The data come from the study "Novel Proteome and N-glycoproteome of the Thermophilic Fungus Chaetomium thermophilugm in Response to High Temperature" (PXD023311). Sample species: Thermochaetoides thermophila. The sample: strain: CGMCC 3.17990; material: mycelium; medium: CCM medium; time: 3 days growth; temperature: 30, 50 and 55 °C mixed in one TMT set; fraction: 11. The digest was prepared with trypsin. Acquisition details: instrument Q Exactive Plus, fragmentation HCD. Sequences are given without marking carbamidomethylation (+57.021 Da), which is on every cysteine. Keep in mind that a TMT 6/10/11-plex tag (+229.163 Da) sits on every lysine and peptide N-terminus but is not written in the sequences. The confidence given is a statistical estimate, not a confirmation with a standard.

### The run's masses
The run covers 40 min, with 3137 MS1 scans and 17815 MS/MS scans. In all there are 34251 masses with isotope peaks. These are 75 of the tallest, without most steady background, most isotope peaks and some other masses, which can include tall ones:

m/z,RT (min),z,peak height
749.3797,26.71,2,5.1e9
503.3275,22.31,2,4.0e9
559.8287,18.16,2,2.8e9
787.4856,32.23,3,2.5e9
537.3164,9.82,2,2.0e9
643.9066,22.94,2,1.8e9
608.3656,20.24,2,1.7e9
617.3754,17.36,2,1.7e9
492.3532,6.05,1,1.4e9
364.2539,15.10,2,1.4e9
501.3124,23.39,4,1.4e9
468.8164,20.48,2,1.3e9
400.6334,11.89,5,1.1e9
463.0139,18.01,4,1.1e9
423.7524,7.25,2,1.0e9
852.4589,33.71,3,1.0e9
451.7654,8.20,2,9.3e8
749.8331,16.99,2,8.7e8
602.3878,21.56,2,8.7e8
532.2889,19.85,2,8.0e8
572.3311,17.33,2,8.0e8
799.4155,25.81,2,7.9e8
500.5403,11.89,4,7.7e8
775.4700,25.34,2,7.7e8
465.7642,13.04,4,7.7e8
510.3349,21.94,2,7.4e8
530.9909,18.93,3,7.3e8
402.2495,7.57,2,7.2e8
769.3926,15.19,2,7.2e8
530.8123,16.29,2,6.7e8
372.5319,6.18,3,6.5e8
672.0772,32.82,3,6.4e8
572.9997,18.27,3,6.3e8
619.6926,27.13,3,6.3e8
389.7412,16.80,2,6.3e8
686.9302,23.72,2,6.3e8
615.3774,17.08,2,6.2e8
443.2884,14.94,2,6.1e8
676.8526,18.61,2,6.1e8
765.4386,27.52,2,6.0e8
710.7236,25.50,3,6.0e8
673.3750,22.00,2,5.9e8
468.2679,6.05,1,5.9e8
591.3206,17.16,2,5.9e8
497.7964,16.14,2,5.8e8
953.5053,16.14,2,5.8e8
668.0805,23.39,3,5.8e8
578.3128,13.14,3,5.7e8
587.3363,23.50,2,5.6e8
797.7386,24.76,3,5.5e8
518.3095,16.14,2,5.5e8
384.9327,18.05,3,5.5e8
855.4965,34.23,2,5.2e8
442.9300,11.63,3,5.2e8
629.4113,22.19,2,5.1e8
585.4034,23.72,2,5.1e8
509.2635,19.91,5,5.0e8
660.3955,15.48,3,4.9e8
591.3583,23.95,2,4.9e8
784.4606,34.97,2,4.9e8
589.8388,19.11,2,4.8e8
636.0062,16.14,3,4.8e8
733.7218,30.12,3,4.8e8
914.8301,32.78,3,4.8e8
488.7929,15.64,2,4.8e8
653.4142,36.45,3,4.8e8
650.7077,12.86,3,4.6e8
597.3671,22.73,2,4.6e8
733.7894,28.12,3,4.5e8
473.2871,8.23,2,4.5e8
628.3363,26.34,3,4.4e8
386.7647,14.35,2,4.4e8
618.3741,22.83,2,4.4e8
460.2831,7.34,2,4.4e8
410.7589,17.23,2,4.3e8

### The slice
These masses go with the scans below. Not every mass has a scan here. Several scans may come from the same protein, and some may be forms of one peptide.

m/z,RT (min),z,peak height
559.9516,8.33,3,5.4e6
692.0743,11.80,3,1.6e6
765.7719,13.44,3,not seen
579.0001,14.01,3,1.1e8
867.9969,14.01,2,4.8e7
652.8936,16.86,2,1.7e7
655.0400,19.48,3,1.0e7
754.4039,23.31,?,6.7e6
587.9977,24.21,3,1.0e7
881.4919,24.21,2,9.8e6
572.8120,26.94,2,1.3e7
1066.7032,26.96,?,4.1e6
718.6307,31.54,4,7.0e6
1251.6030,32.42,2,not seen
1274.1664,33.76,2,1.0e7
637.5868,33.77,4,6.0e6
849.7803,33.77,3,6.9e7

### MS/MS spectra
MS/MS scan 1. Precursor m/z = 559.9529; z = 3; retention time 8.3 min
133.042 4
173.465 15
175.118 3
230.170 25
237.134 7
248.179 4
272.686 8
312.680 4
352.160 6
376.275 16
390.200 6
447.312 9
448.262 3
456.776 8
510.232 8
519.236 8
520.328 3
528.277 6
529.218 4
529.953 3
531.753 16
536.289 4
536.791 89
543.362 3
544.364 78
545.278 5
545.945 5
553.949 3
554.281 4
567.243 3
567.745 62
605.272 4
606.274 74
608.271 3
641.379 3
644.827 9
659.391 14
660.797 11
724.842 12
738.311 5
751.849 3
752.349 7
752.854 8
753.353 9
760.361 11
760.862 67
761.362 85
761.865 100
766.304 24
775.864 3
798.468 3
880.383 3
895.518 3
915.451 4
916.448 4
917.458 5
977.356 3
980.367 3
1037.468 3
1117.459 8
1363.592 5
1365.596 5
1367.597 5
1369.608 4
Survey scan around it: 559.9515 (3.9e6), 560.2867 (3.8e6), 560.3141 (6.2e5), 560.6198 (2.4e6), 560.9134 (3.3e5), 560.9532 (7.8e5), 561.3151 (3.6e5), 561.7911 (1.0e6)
Assignments:
y1	376.275
y2	447.312
y3	544.364
y3++	272.686
y4	659.391
y6++	456.776
y7++	536.791
y9++	644.827
b1	390.200
b3	606.274
b4	766.304
b6++	510.232
b7++	567.745
y4-H2O	641.379
y5-NH3	798.468
y6-NH3	895.518
y6-NH3++	448.262
y7-NH3++	528.277
b7-NH3	1117.459
a4	738.311
precursor-H2O+++	553.949
precursor-NH3+++	554.281
internal DCPR	529.218
imm C(cam)	133.042
intact tag	230.170
First choice: CTDCPRDPAK
Assignment confidence: firm, 99%
From: Uncharacterized protein (CTHT_0034390, G0S669, Chaetomium thermophilum)

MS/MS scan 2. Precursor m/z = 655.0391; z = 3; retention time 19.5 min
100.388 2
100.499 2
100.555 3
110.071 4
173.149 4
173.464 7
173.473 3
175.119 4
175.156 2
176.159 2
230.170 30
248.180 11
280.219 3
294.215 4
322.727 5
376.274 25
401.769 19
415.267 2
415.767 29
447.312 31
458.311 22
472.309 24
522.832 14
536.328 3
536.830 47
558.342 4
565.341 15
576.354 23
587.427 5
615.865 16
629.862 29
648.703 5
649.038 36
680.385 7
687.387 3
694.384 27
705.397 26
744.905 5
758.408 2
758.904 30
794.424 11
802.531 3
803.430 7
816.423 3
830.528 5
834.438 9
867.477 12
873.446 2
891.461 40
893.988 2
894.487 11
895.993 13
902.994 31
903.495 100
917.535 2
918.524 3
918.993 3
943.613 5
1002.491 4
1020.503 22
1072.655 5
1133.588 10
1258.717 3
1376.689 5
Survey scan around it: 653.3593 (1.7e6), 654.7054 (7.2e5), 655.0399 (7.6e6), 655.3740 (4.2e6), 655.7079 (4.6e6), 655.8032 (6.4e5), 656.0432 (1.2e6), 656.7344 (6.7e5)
Assignments:
y1	376.274
y2	447.312
y3	576.354
y4	705.397
y5	834.438
y6	891.461
y7	1020.503
y8	1133.588
y10	1376.689
b1	587.427
b1++	294.215
b2++	322.727
b3	830.528
b3++	415.767
b4	943.613
b4++	472.309
b5	1072.655
b5++	536.830
b6++	565.341
b7	1258.717
b7++	629.862
b8++	694.384
b9++	758.904
b10++	794.424
y3-H2O	558.342
y4-H2O	687.387
y5-H2O	816.423
y6-H2O	873.446
y7-H2O	1002.491
a3	802.531
precursor-H2O+++	649.038
intact tag	230.170
First choice: KGWLEGEEEAK
Assignment confidence: firm, 99%
From: Lipocalin-like domain-containing protein (CTHT_0053430, G0SDY3, Chaetomium thermophilum)

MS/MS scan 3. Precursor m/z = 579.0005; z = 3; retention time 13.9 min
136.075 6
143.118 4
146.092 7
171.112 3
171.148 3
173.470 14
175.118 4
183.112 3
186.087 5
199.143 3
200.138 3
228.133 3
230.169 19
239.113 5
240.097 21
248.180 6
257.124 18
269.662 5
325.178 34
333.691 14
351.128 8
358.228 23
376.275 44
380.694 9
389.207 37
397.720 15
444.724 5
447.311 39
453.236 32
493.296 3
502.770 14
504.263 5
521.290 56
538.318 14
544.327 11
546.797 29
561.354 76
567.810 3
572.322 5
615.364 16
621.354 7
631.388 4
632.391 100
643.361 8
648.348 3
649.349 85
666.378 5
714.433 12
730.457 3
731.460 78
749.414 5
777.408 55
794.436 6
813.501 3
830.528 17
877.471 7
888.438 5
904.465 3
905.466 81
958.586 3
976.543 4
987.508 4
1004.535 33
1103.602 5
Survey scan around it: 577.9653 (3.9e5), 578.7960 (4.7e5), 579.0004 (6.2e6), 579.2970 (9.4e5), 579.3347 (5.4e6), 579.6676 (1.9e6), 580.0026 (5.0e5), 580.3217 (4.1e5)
Assignments:
y1	376.275
y2	447.311
y3	561.354
y4	632.391
y5	731.460
y6	830.528
y7	958.586
b1	358.228
b2	521.290
b3	649.349
b4	777.408
b5	905.466
b6	1004.535
b7	1103.602
y3-NH3	544.327
y4-NH3	615.364
y5-NH3	714.433
y6-NH3	813.501
b2-NH3	504.263
b5-NH3	888.438
b6-NH3	987.508
a2	493.296
a3	621.354
a4	749.414
a5	877.471
a6	976.543
internal VA-CO	143.118
internal VA	171.112
internal VV-CO	171.148
internal AN	186.087
internal VV	199.143
internal QV-CO	200.138
internal QV	228.133
internal QQ	257.124
imm Y	136.075
intact tag	230.169
First choice: QYQQQVVANAK
Assignment confidence: firm, 99%
From: Serine hydroxymethyltransferase (CTHT_0016310, G0S282, Chaetomium thermophilum)

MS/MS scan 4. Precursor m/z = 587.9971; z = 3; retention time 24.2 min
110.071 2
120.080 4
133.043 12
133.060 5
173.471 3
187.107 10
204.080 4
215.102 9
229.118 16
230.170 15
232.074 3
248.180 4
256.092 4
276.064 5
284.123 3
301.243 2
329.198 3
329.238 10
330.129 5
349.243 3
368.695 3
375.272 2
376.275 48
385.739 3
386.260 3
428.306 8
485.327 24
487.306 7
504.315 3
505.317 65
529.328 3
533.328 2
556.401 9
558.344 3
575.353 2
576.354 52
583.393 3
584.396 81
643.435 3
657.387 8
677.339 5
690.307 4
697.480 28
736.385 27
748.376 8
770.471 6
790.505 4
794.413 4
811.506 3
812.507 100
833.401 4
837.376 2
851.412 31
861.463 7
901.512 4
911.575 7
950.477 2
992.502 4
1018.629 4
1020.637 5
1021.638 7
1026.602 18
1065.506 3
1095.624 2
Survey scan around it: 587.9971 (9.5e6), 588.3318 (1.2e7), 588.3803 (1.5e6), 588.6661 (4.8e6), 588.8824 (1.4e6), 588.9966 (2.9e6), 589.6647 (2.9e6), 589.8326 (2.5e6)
Assignments:
y1	376.275
y2	505.317
y3	576.354
y4	736.385
y4++	368.695
y5	851.412
y6	950.477
y7	1065.506
b1	329.238
b2	428.306
b3	485.327
b4	584.396
b5	697.480
b6	812.507
b7	911.575
b8	1026.602
y2-H2O	487.306
y3-H2O	558.344
y5-H2O	833.401
a1	301.243
a4	556.401
internal DV-CO	187.107
internal CA-CO	204.080
internal DV	215.102
internal ID	229.118
internal CA	232.074
internal DC	276.064
internal DVD	330.129
imm C(cam)	133.043
intact tag	230.170
First choice: VVGVIDVDCAEK
Assignment confidence: firm, 99%
From: GAF domain-containing protein (CTHT_0052430, G0SDN7, Chaetomium thermophilum)

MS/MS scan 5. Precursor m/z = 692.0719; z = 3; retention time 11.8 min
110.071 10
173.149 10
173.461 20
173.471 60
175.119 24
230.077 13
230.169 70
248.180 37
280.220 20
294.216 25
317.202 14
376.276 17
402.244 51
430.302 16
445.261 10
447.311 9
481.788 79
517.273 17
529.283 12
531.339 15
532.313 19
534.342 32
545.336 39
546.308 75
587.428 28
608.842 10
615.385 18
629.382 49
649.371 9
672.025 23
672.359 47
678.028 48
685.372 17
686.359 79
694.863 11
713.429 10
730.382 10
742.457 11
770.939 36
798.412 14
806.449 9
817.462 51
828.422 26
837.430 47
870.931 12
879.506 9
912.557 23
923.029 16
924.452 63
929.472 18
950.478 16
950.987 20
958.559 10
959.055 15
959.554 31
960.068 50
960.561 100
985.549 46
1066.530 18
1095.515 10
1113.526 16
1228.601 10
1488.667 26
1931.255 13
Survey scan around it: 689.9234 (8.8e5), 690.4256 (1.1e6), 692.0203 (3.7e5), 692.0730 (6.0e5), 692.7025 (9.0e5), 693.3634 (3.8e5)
Assignments:
y1	376.276
y2	447.311
y3	534.342
y4	649.371
y6	817.462
y8	985.549
y13++	879.506
b1	317.202
b2	445.261
b6++	545.336
b8++	629.382
b10++	713.429
b11++	770.939
intact tag	230.169
First choice: SQLSSKPAPADSAK
Assignment confidence: firm, 99%
From: Uncharacterized protein (CTHT_0034390, G0S669, Chaetomium thermophilum)

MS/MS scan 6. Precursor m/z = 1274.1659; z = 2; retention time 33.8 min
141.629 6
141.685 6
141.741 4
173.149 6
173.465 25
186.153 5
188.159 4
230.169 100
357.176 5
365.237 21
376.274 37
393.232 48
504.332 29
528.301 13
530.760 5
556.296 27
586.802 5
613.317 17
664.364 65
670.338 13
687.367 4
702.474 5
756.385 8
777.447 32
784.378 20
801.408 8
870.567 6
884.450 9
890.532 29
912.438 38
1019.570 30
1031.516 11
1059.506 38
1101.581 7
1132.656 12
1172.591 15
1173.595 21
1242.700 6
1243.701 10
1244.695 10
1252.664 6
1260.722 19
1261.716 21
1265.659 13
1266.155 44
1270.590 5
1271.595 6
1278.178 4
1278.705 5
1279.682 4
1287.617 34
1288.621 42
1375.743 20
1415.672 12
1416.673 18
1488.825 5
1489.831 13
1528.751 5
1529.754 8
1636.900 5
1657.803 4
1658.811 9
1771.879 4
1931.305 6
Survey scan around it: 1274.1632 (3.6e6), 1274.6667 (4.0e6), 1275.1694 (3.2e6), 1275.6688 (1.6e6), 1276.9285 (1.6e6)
Assignments:
y1	376.274
y2	504.332
y3	664.364
y4	777.447
y5	890.532
y6	1019.570
y7	1132.656
y8	1260.722
y9	1375.743
y10	1488.825
b1	393.232
b2	556.296
b3	613.317
b4	670.338
b5	784.378
b6	912.438
b7	1059.506
b8	1172.591
b9	1287.617
b10	1415.672
b11	1528.751
b12	1657.803
y8-H2O	1242.700
b9-NH3	1270.590
a1	365.237
a2	528.301
a5	756.385
a6	884.450
a7	1031.516
precursor-NH3++	1265.659
internal IDQ	357.176
intact tag	230.169
b8 13C	1173.595
y8 13C	1261.716
b9-NH3 13C	1271.595
b9 13C	1288.621
b10 13C	1416.673
b11 13C	1529.754
First choice: YYGGNQFIDQIELLCQK
Assignment confidence: firm, 99%
From: Serine hydroxymethyltransferase (CTHT_0016310, G0S282, Chaetomium thermophilum)

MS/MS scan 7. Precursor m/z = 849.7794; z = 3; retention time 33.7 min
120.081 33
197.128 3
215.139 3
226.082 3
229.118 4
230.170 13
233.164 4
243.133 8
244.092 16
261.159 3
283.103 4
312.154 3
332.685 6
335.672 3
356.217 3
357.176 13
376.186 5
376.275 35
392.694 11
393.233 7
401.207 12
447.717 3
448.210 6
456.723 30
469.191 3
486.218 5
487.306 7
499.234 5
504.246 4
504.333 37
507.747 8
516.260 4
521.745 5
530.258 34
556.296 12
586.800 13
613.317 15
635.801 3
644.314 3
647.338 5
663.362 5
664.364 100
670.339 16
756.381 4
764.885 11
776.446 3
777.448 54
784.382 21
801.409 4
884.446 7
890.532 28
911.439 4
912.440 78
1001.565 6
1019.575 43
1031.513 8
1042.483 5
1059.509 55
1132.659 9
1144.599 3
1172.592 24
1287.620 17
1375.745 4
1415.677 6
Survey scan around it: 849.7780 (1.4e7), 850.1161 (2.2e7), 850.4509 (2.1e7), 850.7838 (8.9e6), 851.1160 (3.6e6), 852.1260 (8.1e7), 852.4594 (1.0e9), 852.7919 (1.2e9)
Same neutral mass as scan 6, at another charge and at about the same time. Recurring here: scan 6's y1, y2, y3, y4, y5, y6, y7 and y9.
Assignments:
y1	376.275
y2	504.333
y3	664.364
y3++	332.685
y4	777.448
y5	890.532
y6	1019.575
y7	1132.659
y9	1375.745
b1	393.233
b2	556.296
b3	613.317
b4	670.339
b5	784.382
b6	912.440
b7	1059.509
b8	1172.592
b9	1287.620
b10	1415.677
y2-NH3	487.306
y3-NH3	647.338
y6-H2O	1001.565
b7-NH3	1042.483
a5	756.381
a6	884.446
a7	1031.513
a8	1144.599
internal IE-CO	215.139
internal ID	229.118
internal FI-CO	233.164
internal IE	243.133
internal DQ	244.092
internal FI	261.159
internal IEL	356.217
internal IDQ	357.176
internal FID	376.186
internal DQIE	486.218
internal QFID	504.246
imm F	120.081
intact tag	230.170
First choice: YYGGNQFIDQIELLCQK
Assignment confidence: firm, 99%
From: Serine hydroxymethyltransferase (CTHT_0016310, G0S282, Chaetomium thermophilum)

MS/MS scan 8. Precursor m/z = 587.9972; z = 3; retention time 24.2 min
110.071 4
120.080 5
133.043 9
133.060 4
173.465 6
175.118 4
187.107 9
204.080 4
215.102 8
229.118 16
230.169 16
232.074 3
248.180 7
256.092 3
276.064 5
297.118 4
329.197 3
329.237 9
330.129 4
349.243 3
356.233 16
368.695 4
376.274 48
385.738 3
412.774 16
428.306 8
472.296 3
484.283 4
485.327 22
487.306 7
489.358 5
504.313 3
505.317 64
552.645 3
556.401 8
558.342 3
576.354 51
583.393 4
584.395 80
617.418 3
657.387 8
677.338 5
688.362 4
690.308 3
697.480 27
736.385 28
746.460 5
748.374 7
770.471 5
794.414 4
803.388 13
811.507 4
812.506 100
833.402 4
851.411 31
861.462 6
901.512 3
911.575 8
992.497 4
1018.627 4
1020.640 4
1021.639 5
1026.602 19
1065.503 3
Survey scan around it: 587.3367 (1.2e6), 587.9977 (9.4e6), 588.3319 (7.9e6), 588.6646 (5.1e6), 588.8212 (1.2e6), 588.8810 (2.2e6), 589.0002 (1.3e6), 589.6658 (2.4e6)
Same precursor as scan 4 and at about the same time. The peaks in common include that scan's b8, y1, y2, y3, y4, y4++, y5 and y7.
Assignments:
y1	376.274
y2	505.317
y3	576.354
y4	736.385
y4++	368.695
y5	851.411
y7	1065.503
b1	329.237
b2	428.306
b3	485.327
b4	584.395
b5	697.480
b6	812.506
b7	911.575
b8	1026.602
y2-H2O	487.306
y3-H2O	558.342
y5-H2O	833.402
a4	556.401
internal DV-CO	187.107
internal CA-CO	204.080
internal DV	215.102
internal ID	229.118
internal CA	232.074
internal DC	276.064
internal DVD	330.129
imm C(cam)	133.043
intact tag	230.169
First choice: VVGVIDVDCAEK
Assignment confidence: firm, 99%
From: GAF domain-containing protein (CTHT_0052430, G0SDN7, Chaetomium thermophilum)

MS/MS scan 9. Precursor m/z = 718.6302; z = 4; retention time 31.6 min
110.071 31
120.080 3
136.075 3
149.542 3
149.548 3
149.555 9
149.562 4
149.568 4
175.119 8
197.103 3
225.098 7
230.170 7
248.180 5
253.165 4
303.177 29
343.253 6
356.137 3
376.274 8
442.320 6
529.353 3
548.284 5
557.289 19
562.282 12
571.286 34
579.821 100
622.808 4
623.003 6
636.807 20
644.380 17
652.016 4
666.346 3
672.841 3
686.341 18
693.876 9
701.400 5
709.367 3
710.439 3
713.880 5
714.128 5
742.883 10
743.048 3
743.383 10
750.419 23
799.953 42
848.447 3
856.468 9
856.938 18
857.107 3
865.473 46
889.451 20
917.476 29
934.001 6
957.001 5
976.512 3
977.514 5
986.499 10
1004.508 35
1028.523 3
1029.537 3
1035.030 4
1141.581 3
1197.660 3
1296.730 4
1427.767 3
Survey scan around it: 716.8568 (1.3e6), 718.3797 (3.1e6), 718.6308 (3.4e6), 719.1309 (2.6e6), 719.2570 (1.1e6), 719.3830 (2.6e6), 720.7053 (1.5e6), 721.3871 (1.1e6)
Assignments:
y1	175.119
y3	303.177
y8	889.451
y10++	579.821
y12++	693.876
y13++	750.419
y14++	799.953
y15++	865.473
y16++	934.001
y16+++	623.003
y17++	977.514
y17+++	652.016
y18++	1035.030
y20+++	743.048
b1	343.253
b2	442.320
b3	529.353
b4	644.380
b5	701.400
b7	917.476
b8	1004.508
b9++	571.286
b10++	636.807
b11++	686.341
b12++	742.883
b14++	856.938
y9-NH3	1028.523
y15-H2O++	856.468
b8-H2O	986.499
b9-H2O++	562.282
a8	976.512
precursor-H2O++++	713.880
precursor-NH3++++	714.128
internal SH-CO	197.103
internal SH	225.098
internal SHM	356.137
imm H	110.071
imm F	120.080
intact tag	230.170
y20+++ 13C	743.383
First choice: LVSDGTDSHMVLLDLRPFNLDGAR with an M+1 precursor
Assignment confidence: firm, 99%
From: Serine hydroxymethyltransferase (CTHT_0016310, G0S282, Chaetomium thermophilum)

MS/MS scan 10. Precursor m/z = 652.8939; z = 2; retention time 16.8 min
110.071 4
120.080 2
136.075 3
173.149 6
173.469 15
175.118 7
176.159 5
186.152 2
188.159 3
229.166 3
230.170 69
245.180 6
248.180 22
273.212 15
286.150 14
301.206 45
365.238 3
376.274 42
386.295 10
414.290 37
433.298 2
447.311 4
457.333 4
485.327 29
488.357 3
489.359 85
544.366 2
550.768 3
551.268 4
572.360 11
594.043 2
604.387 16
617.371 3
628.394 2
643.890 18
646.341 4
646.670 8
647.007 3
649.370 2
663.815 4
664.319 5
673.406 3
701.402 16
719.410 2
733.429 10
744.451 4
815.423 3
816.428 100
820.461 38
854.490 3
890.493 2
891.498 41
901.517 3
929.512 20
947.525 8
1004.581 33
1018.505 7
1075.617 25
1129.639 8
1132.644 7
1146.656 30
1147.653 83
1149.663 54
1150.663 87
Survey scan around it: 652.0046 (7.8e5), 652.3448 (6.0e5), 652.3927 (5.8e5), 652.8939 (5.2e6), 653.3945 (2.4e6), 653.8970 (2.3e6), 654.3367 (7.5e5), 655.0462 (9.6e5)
Assignments:
y1	376.274
y2	489.359
y3	604.387
y4	733.429
y5	820.461
y6	891.498
y7	1004.581
b1	301.206
b2	414.290
b3	485.327
b4	572.360
b5	701.402
b6	816.428
b7	929.512
a1	273.212
a2	386.295
a3	457.333
a4	544.366
a5	673.406
a7	901.517
precursor-H2O++	643.890
intact tag	230.170
First choice: ALASEDIK
Assignment confidence: firm, 99%
From: Uncharacterized protein (CTHT_0008470, G0S023, Chaetomium thermophilum)

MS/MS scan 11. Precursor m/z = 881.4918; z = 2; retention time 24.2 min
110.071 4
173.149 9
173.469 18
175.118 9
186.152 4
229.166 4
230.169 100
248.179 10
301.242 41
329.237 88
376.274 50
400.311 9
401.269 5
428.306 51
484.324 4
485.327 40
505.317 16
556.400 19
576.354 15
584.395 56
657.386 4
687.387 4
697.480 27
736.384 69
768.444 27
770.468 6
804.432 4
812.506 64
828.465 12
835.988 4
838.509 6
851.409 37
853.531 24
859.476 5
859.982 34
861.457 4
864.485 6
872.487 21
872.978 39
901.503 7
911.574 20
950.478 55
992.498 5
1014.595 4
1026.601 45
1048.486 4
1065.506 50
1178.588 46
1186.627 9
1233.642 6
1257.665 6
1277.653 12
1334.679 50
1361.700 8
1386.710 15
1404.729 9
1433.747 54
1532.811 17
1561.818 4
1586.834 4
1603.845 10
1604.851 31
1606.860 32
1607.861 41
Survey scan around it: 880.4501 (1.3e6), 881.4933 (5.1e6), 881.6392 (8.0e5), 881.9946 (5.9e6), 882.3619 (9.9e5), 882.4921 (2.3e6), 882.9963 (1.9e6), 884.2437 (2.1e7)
The same neutral mass as scan 4, in a different charge state and at about the same time. Recurring here: that scan's b8, y1, y2, y3, y4, y5, y6 and y7.
Assignments:
y1	376.274
y2	505.317
y3	576.354
y4	736.384
y5	851.409
y6	950.478
y7	1065.506
y8	1178.588
y9	1277.653
y10	1334.679
y11	1433.747
b1	329.237
b2	428.306
b3	485.327
b4	584.395
b5	697.480
b6	812.506
b7	911.574
b8	1026.601
b9	1186.627
b10	1257.665
b11	1386.710
y7-NH3	1048.486
a1	301.242
a2	400.311
a4	556.400
precursor-H2O++	872.487
precursor-NH3++	872.978
intact tag	230.169
First choice: VVGVIDVDCAEK
Assignment confidence: firm, 99%
From: GAF domain-containing protein (CTHT_0052430, G0SDN7, Chaetomium thermophilum)

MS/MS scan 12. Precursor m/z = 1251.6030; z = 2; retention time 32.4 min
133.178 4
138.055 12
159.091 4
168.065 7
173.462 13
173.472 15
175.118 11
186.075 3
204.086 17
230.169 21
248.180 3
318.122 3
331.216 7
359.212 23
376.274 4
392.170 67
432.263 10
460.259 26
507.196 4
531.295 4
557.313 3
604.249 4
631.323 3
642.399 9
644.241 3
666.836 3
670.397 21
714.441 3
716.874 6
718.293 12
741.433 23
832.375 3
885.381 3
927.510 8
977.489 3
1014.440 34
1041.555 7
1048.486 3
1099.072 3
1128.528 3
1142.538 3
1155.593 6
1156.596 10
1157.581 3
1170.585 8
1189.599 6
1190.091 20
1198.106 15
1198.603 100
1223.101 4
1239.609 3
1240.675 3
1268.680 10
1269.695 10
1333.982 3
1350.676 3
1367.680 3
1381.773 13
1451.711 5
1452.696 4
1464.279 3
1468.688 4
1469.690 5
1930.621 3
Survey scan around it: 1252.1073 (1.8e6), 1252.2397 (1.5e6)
Assignments: -
First choice: no confident match

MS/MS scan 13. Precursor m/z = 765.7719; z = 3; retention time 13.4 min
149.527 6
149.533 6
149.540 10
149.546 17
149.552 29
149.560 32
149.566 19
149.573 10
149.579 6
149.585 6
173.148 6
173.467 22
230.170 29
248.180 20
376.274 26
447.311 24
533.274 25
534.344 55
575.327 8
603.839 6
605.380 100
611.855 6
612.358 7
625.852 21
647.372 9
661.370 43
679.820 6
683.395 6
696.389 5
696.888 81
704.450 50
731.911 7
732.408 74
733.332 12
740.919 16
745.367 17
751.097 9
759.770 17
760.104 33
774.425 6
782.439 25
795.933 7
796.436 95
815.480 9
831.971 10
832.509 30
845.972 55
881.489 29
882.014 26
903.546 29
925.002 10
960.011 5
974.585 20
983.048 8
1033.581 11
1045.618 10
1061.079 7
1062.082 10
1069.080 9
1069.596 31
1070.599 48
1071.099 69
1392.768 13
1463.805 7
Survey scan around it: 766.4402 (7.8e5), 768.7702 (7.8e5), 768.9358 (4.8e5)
Assignments:
y1	376.274
y2	447.311
y3	534.344
y4	605.380
y5	704.450
y6	832.509
y7	903.546
y8	974.585
y9	1045.618
y14++	882.014
y16++	983.048
b3	533.274
b7++	575.327
b8++	625.852
b9++	661.370
b10	1392.768
b10++	696.888
b11	1463.805
b11++	732.408
b12++	796.436
b13++	845.972
b14++	881.489
b15++	925.002
y6-NH3	815.480
precursor-H2O+++	759.770
precursor-NH3+++	760.104
intact tag	230.170
First choice: TSDKGTTTAAAQVASAK
Assignment confidence: firm, 99%
From: SET domain-containing protein (CTHT_0030360, G0S3R6, Chaetomium thermophilum)

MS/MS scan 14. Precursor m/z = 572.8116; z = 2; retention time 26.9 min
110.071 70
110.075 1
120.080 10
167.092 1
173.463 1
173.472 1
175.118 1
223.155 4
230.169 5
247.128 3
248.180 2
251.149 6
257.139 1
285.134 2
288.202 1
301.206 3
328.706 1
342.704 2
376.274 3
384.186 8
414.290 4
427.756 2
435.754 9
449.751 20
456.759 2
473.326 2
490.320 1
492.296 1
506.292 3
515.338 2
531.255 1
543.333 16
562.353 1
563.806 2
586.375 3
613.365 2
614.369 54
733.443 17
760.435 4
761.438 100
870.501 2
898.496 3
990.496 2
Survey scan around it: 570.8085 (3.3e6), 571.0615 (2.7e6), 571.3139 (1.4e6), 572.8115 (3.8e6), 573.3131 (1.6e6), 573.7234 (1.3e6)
Assignments:
y2	247.128
y3	384.186
y4	531.255
b1	301.206
b2	414.290
b3	543.333
b4	614.369
b5	761.438
b6	898.496
b6++	449.751
b7++	506.292
a3	515.338
a4	586.375
a5	733.443
a6	870.501
precursor-H2O++	563.806
internal HL-CO	223.155
internal HL	251.149
internal FH-CO	257.139
internal FH	285.134
imm H	110.071
imm F	120.080
intact tag	230.169
First choice: ALEAFHLD
Assignment confidence: firm, 99%
From: Serine hydroxymethyltransferase (CTHT_0016310, G0S282, Chaetomium thermophilum)

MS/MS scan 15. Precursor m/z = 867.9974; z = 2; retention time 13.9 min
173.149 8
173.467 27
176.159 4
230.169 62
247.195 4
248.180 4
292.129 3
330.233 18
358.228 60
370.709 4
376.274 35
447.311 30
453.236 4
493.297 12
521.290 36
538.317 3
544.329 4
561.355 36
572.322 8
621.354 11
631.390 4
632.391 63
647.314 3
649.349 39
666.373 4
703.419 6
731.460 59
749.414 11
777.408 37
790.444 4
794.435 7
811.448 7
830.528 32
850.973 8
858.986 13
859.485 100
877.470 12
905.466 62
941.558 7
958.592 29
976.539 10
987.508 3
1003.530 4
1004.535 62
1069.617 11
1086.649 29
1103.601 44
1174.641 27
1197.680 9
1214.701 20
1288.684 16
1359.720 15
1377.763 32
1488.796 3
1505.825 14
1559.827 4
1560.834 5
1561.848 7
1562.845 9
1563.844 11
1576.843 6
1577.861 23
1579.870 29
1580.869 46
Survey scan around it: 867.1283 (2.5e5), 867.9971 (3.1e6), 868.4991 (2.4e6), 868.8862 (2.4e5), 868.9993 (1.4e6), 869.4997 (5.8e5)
The same neutral mass as scan 3, at another charge and at about the same time. Shared peaks include that scan's b7, y1, y2, y3, y4, y5, y6 and y7.
Assignments:
y1	376.274
y2	447.311
y3	561.355
y4	632.391
y5	731.460
y6	830.528
y7	958.592
y8	1086.649
y9	1214.701
y10	1377.763
b1	358.228
b2	521.290
b3	649.349
b4	777.408
b5	905.466
b6	1004.535
b7	1103.601
b8	1174.641
b9	1288.684
b10	1359.720
y3-NH3	544.329
y7-NH3	941.558
y8-NH3	1069.617
y9-NH3	1197.680
b6-NH3	987.508
a1	330.233
a2	493.297
a3	621.354
a4	749.414
a5	877.470
a6	976.539
precursor-H2O++	858.986
precursor-NH3++	859.485
internal YQ	292.129
intact tag	230.169
First choice: QYQQQVVANAK
Assignment confidence: firm, 99%
From: Serine hydroxymethyltransferase (CTHT_0016310, G0S282, Chaetomium thermophilum)

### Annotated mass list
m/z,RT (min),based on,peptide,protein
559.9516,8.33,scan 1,CTDCPRDPAK,Uncharacterized protein (G0S669)
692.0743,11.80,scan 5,SQLSSKPAPADSAK,Uncharacterized protein (G0S669)
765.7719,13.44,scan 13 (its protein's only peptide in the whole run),TSDKGTTTAAAQVASAK,SET domain-containing protein (G0S3R6) (rests on one peptide)
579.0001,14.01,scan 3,QYQQQVVANAK,Serine hydroxymethyltransferase (G0S282)
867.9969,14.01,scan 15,QYQQQVVANAK,Serine hydroxymethyltransferase (G0S282)
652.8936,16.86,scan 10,ALASEDIK,Uncharacterized protein (G0S023)
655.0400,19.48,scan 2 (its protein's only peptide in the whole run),KGWLEGEEEAK,Lipocalin-like domain-containing protein (G0SDY3) (rests on one peptide)
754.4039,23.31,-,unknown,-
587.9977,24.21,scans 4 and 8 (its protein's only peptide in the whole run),VVGVIDVDCAEK,GAF domain-containing protein (G0SDN7) (rests on one peptide)
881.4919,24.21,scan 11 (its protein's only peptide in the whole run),VVGVIDVDCAEK,GAF domain-containing protein (G0SDN7) (rests on one peptide)
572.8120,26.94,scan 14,ALEAFHLD,Serine hydroxymethyltransferase (G0S282)
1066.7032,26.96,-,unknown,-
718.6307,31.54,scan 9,LVSDGTDSHMVLLDLRPFNLDGAR with an M+1 precursor,Serine hydroxymethyltransferase (G0S282)
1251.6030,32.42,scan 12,unknown,-
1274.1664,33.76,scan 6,YYGGNQFIDQIELLCQK,Serine hydroxymethyltransferase (G0S282)
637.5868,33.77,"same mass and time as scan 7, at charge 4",YYGGNQFIDQIELLCQK,Serine hydroxymethyltransferase (G0S282)
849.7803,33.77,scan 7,YYGGNQFIDQIELLCQK,Serine hydroxymethyltransferase (G0S282)

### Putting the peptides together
- Scans 1 and 5: 2 peptides of Uncharacterized protein (CTHT_0034390, G0S669, Chaetomium thermophilum). These scans cover residues 37-50 and 230-239 of its 318 residues.
- Scans 3, 6, 7, 9, 14 and 15: 4 peptides of Serine hydroxymethyltransferase (CTHT_0016310, G0S282, Chaetomium thermophilum). These scans cover residues 81-97, 99-106, 325-335 and 348-371 of its 487 residues.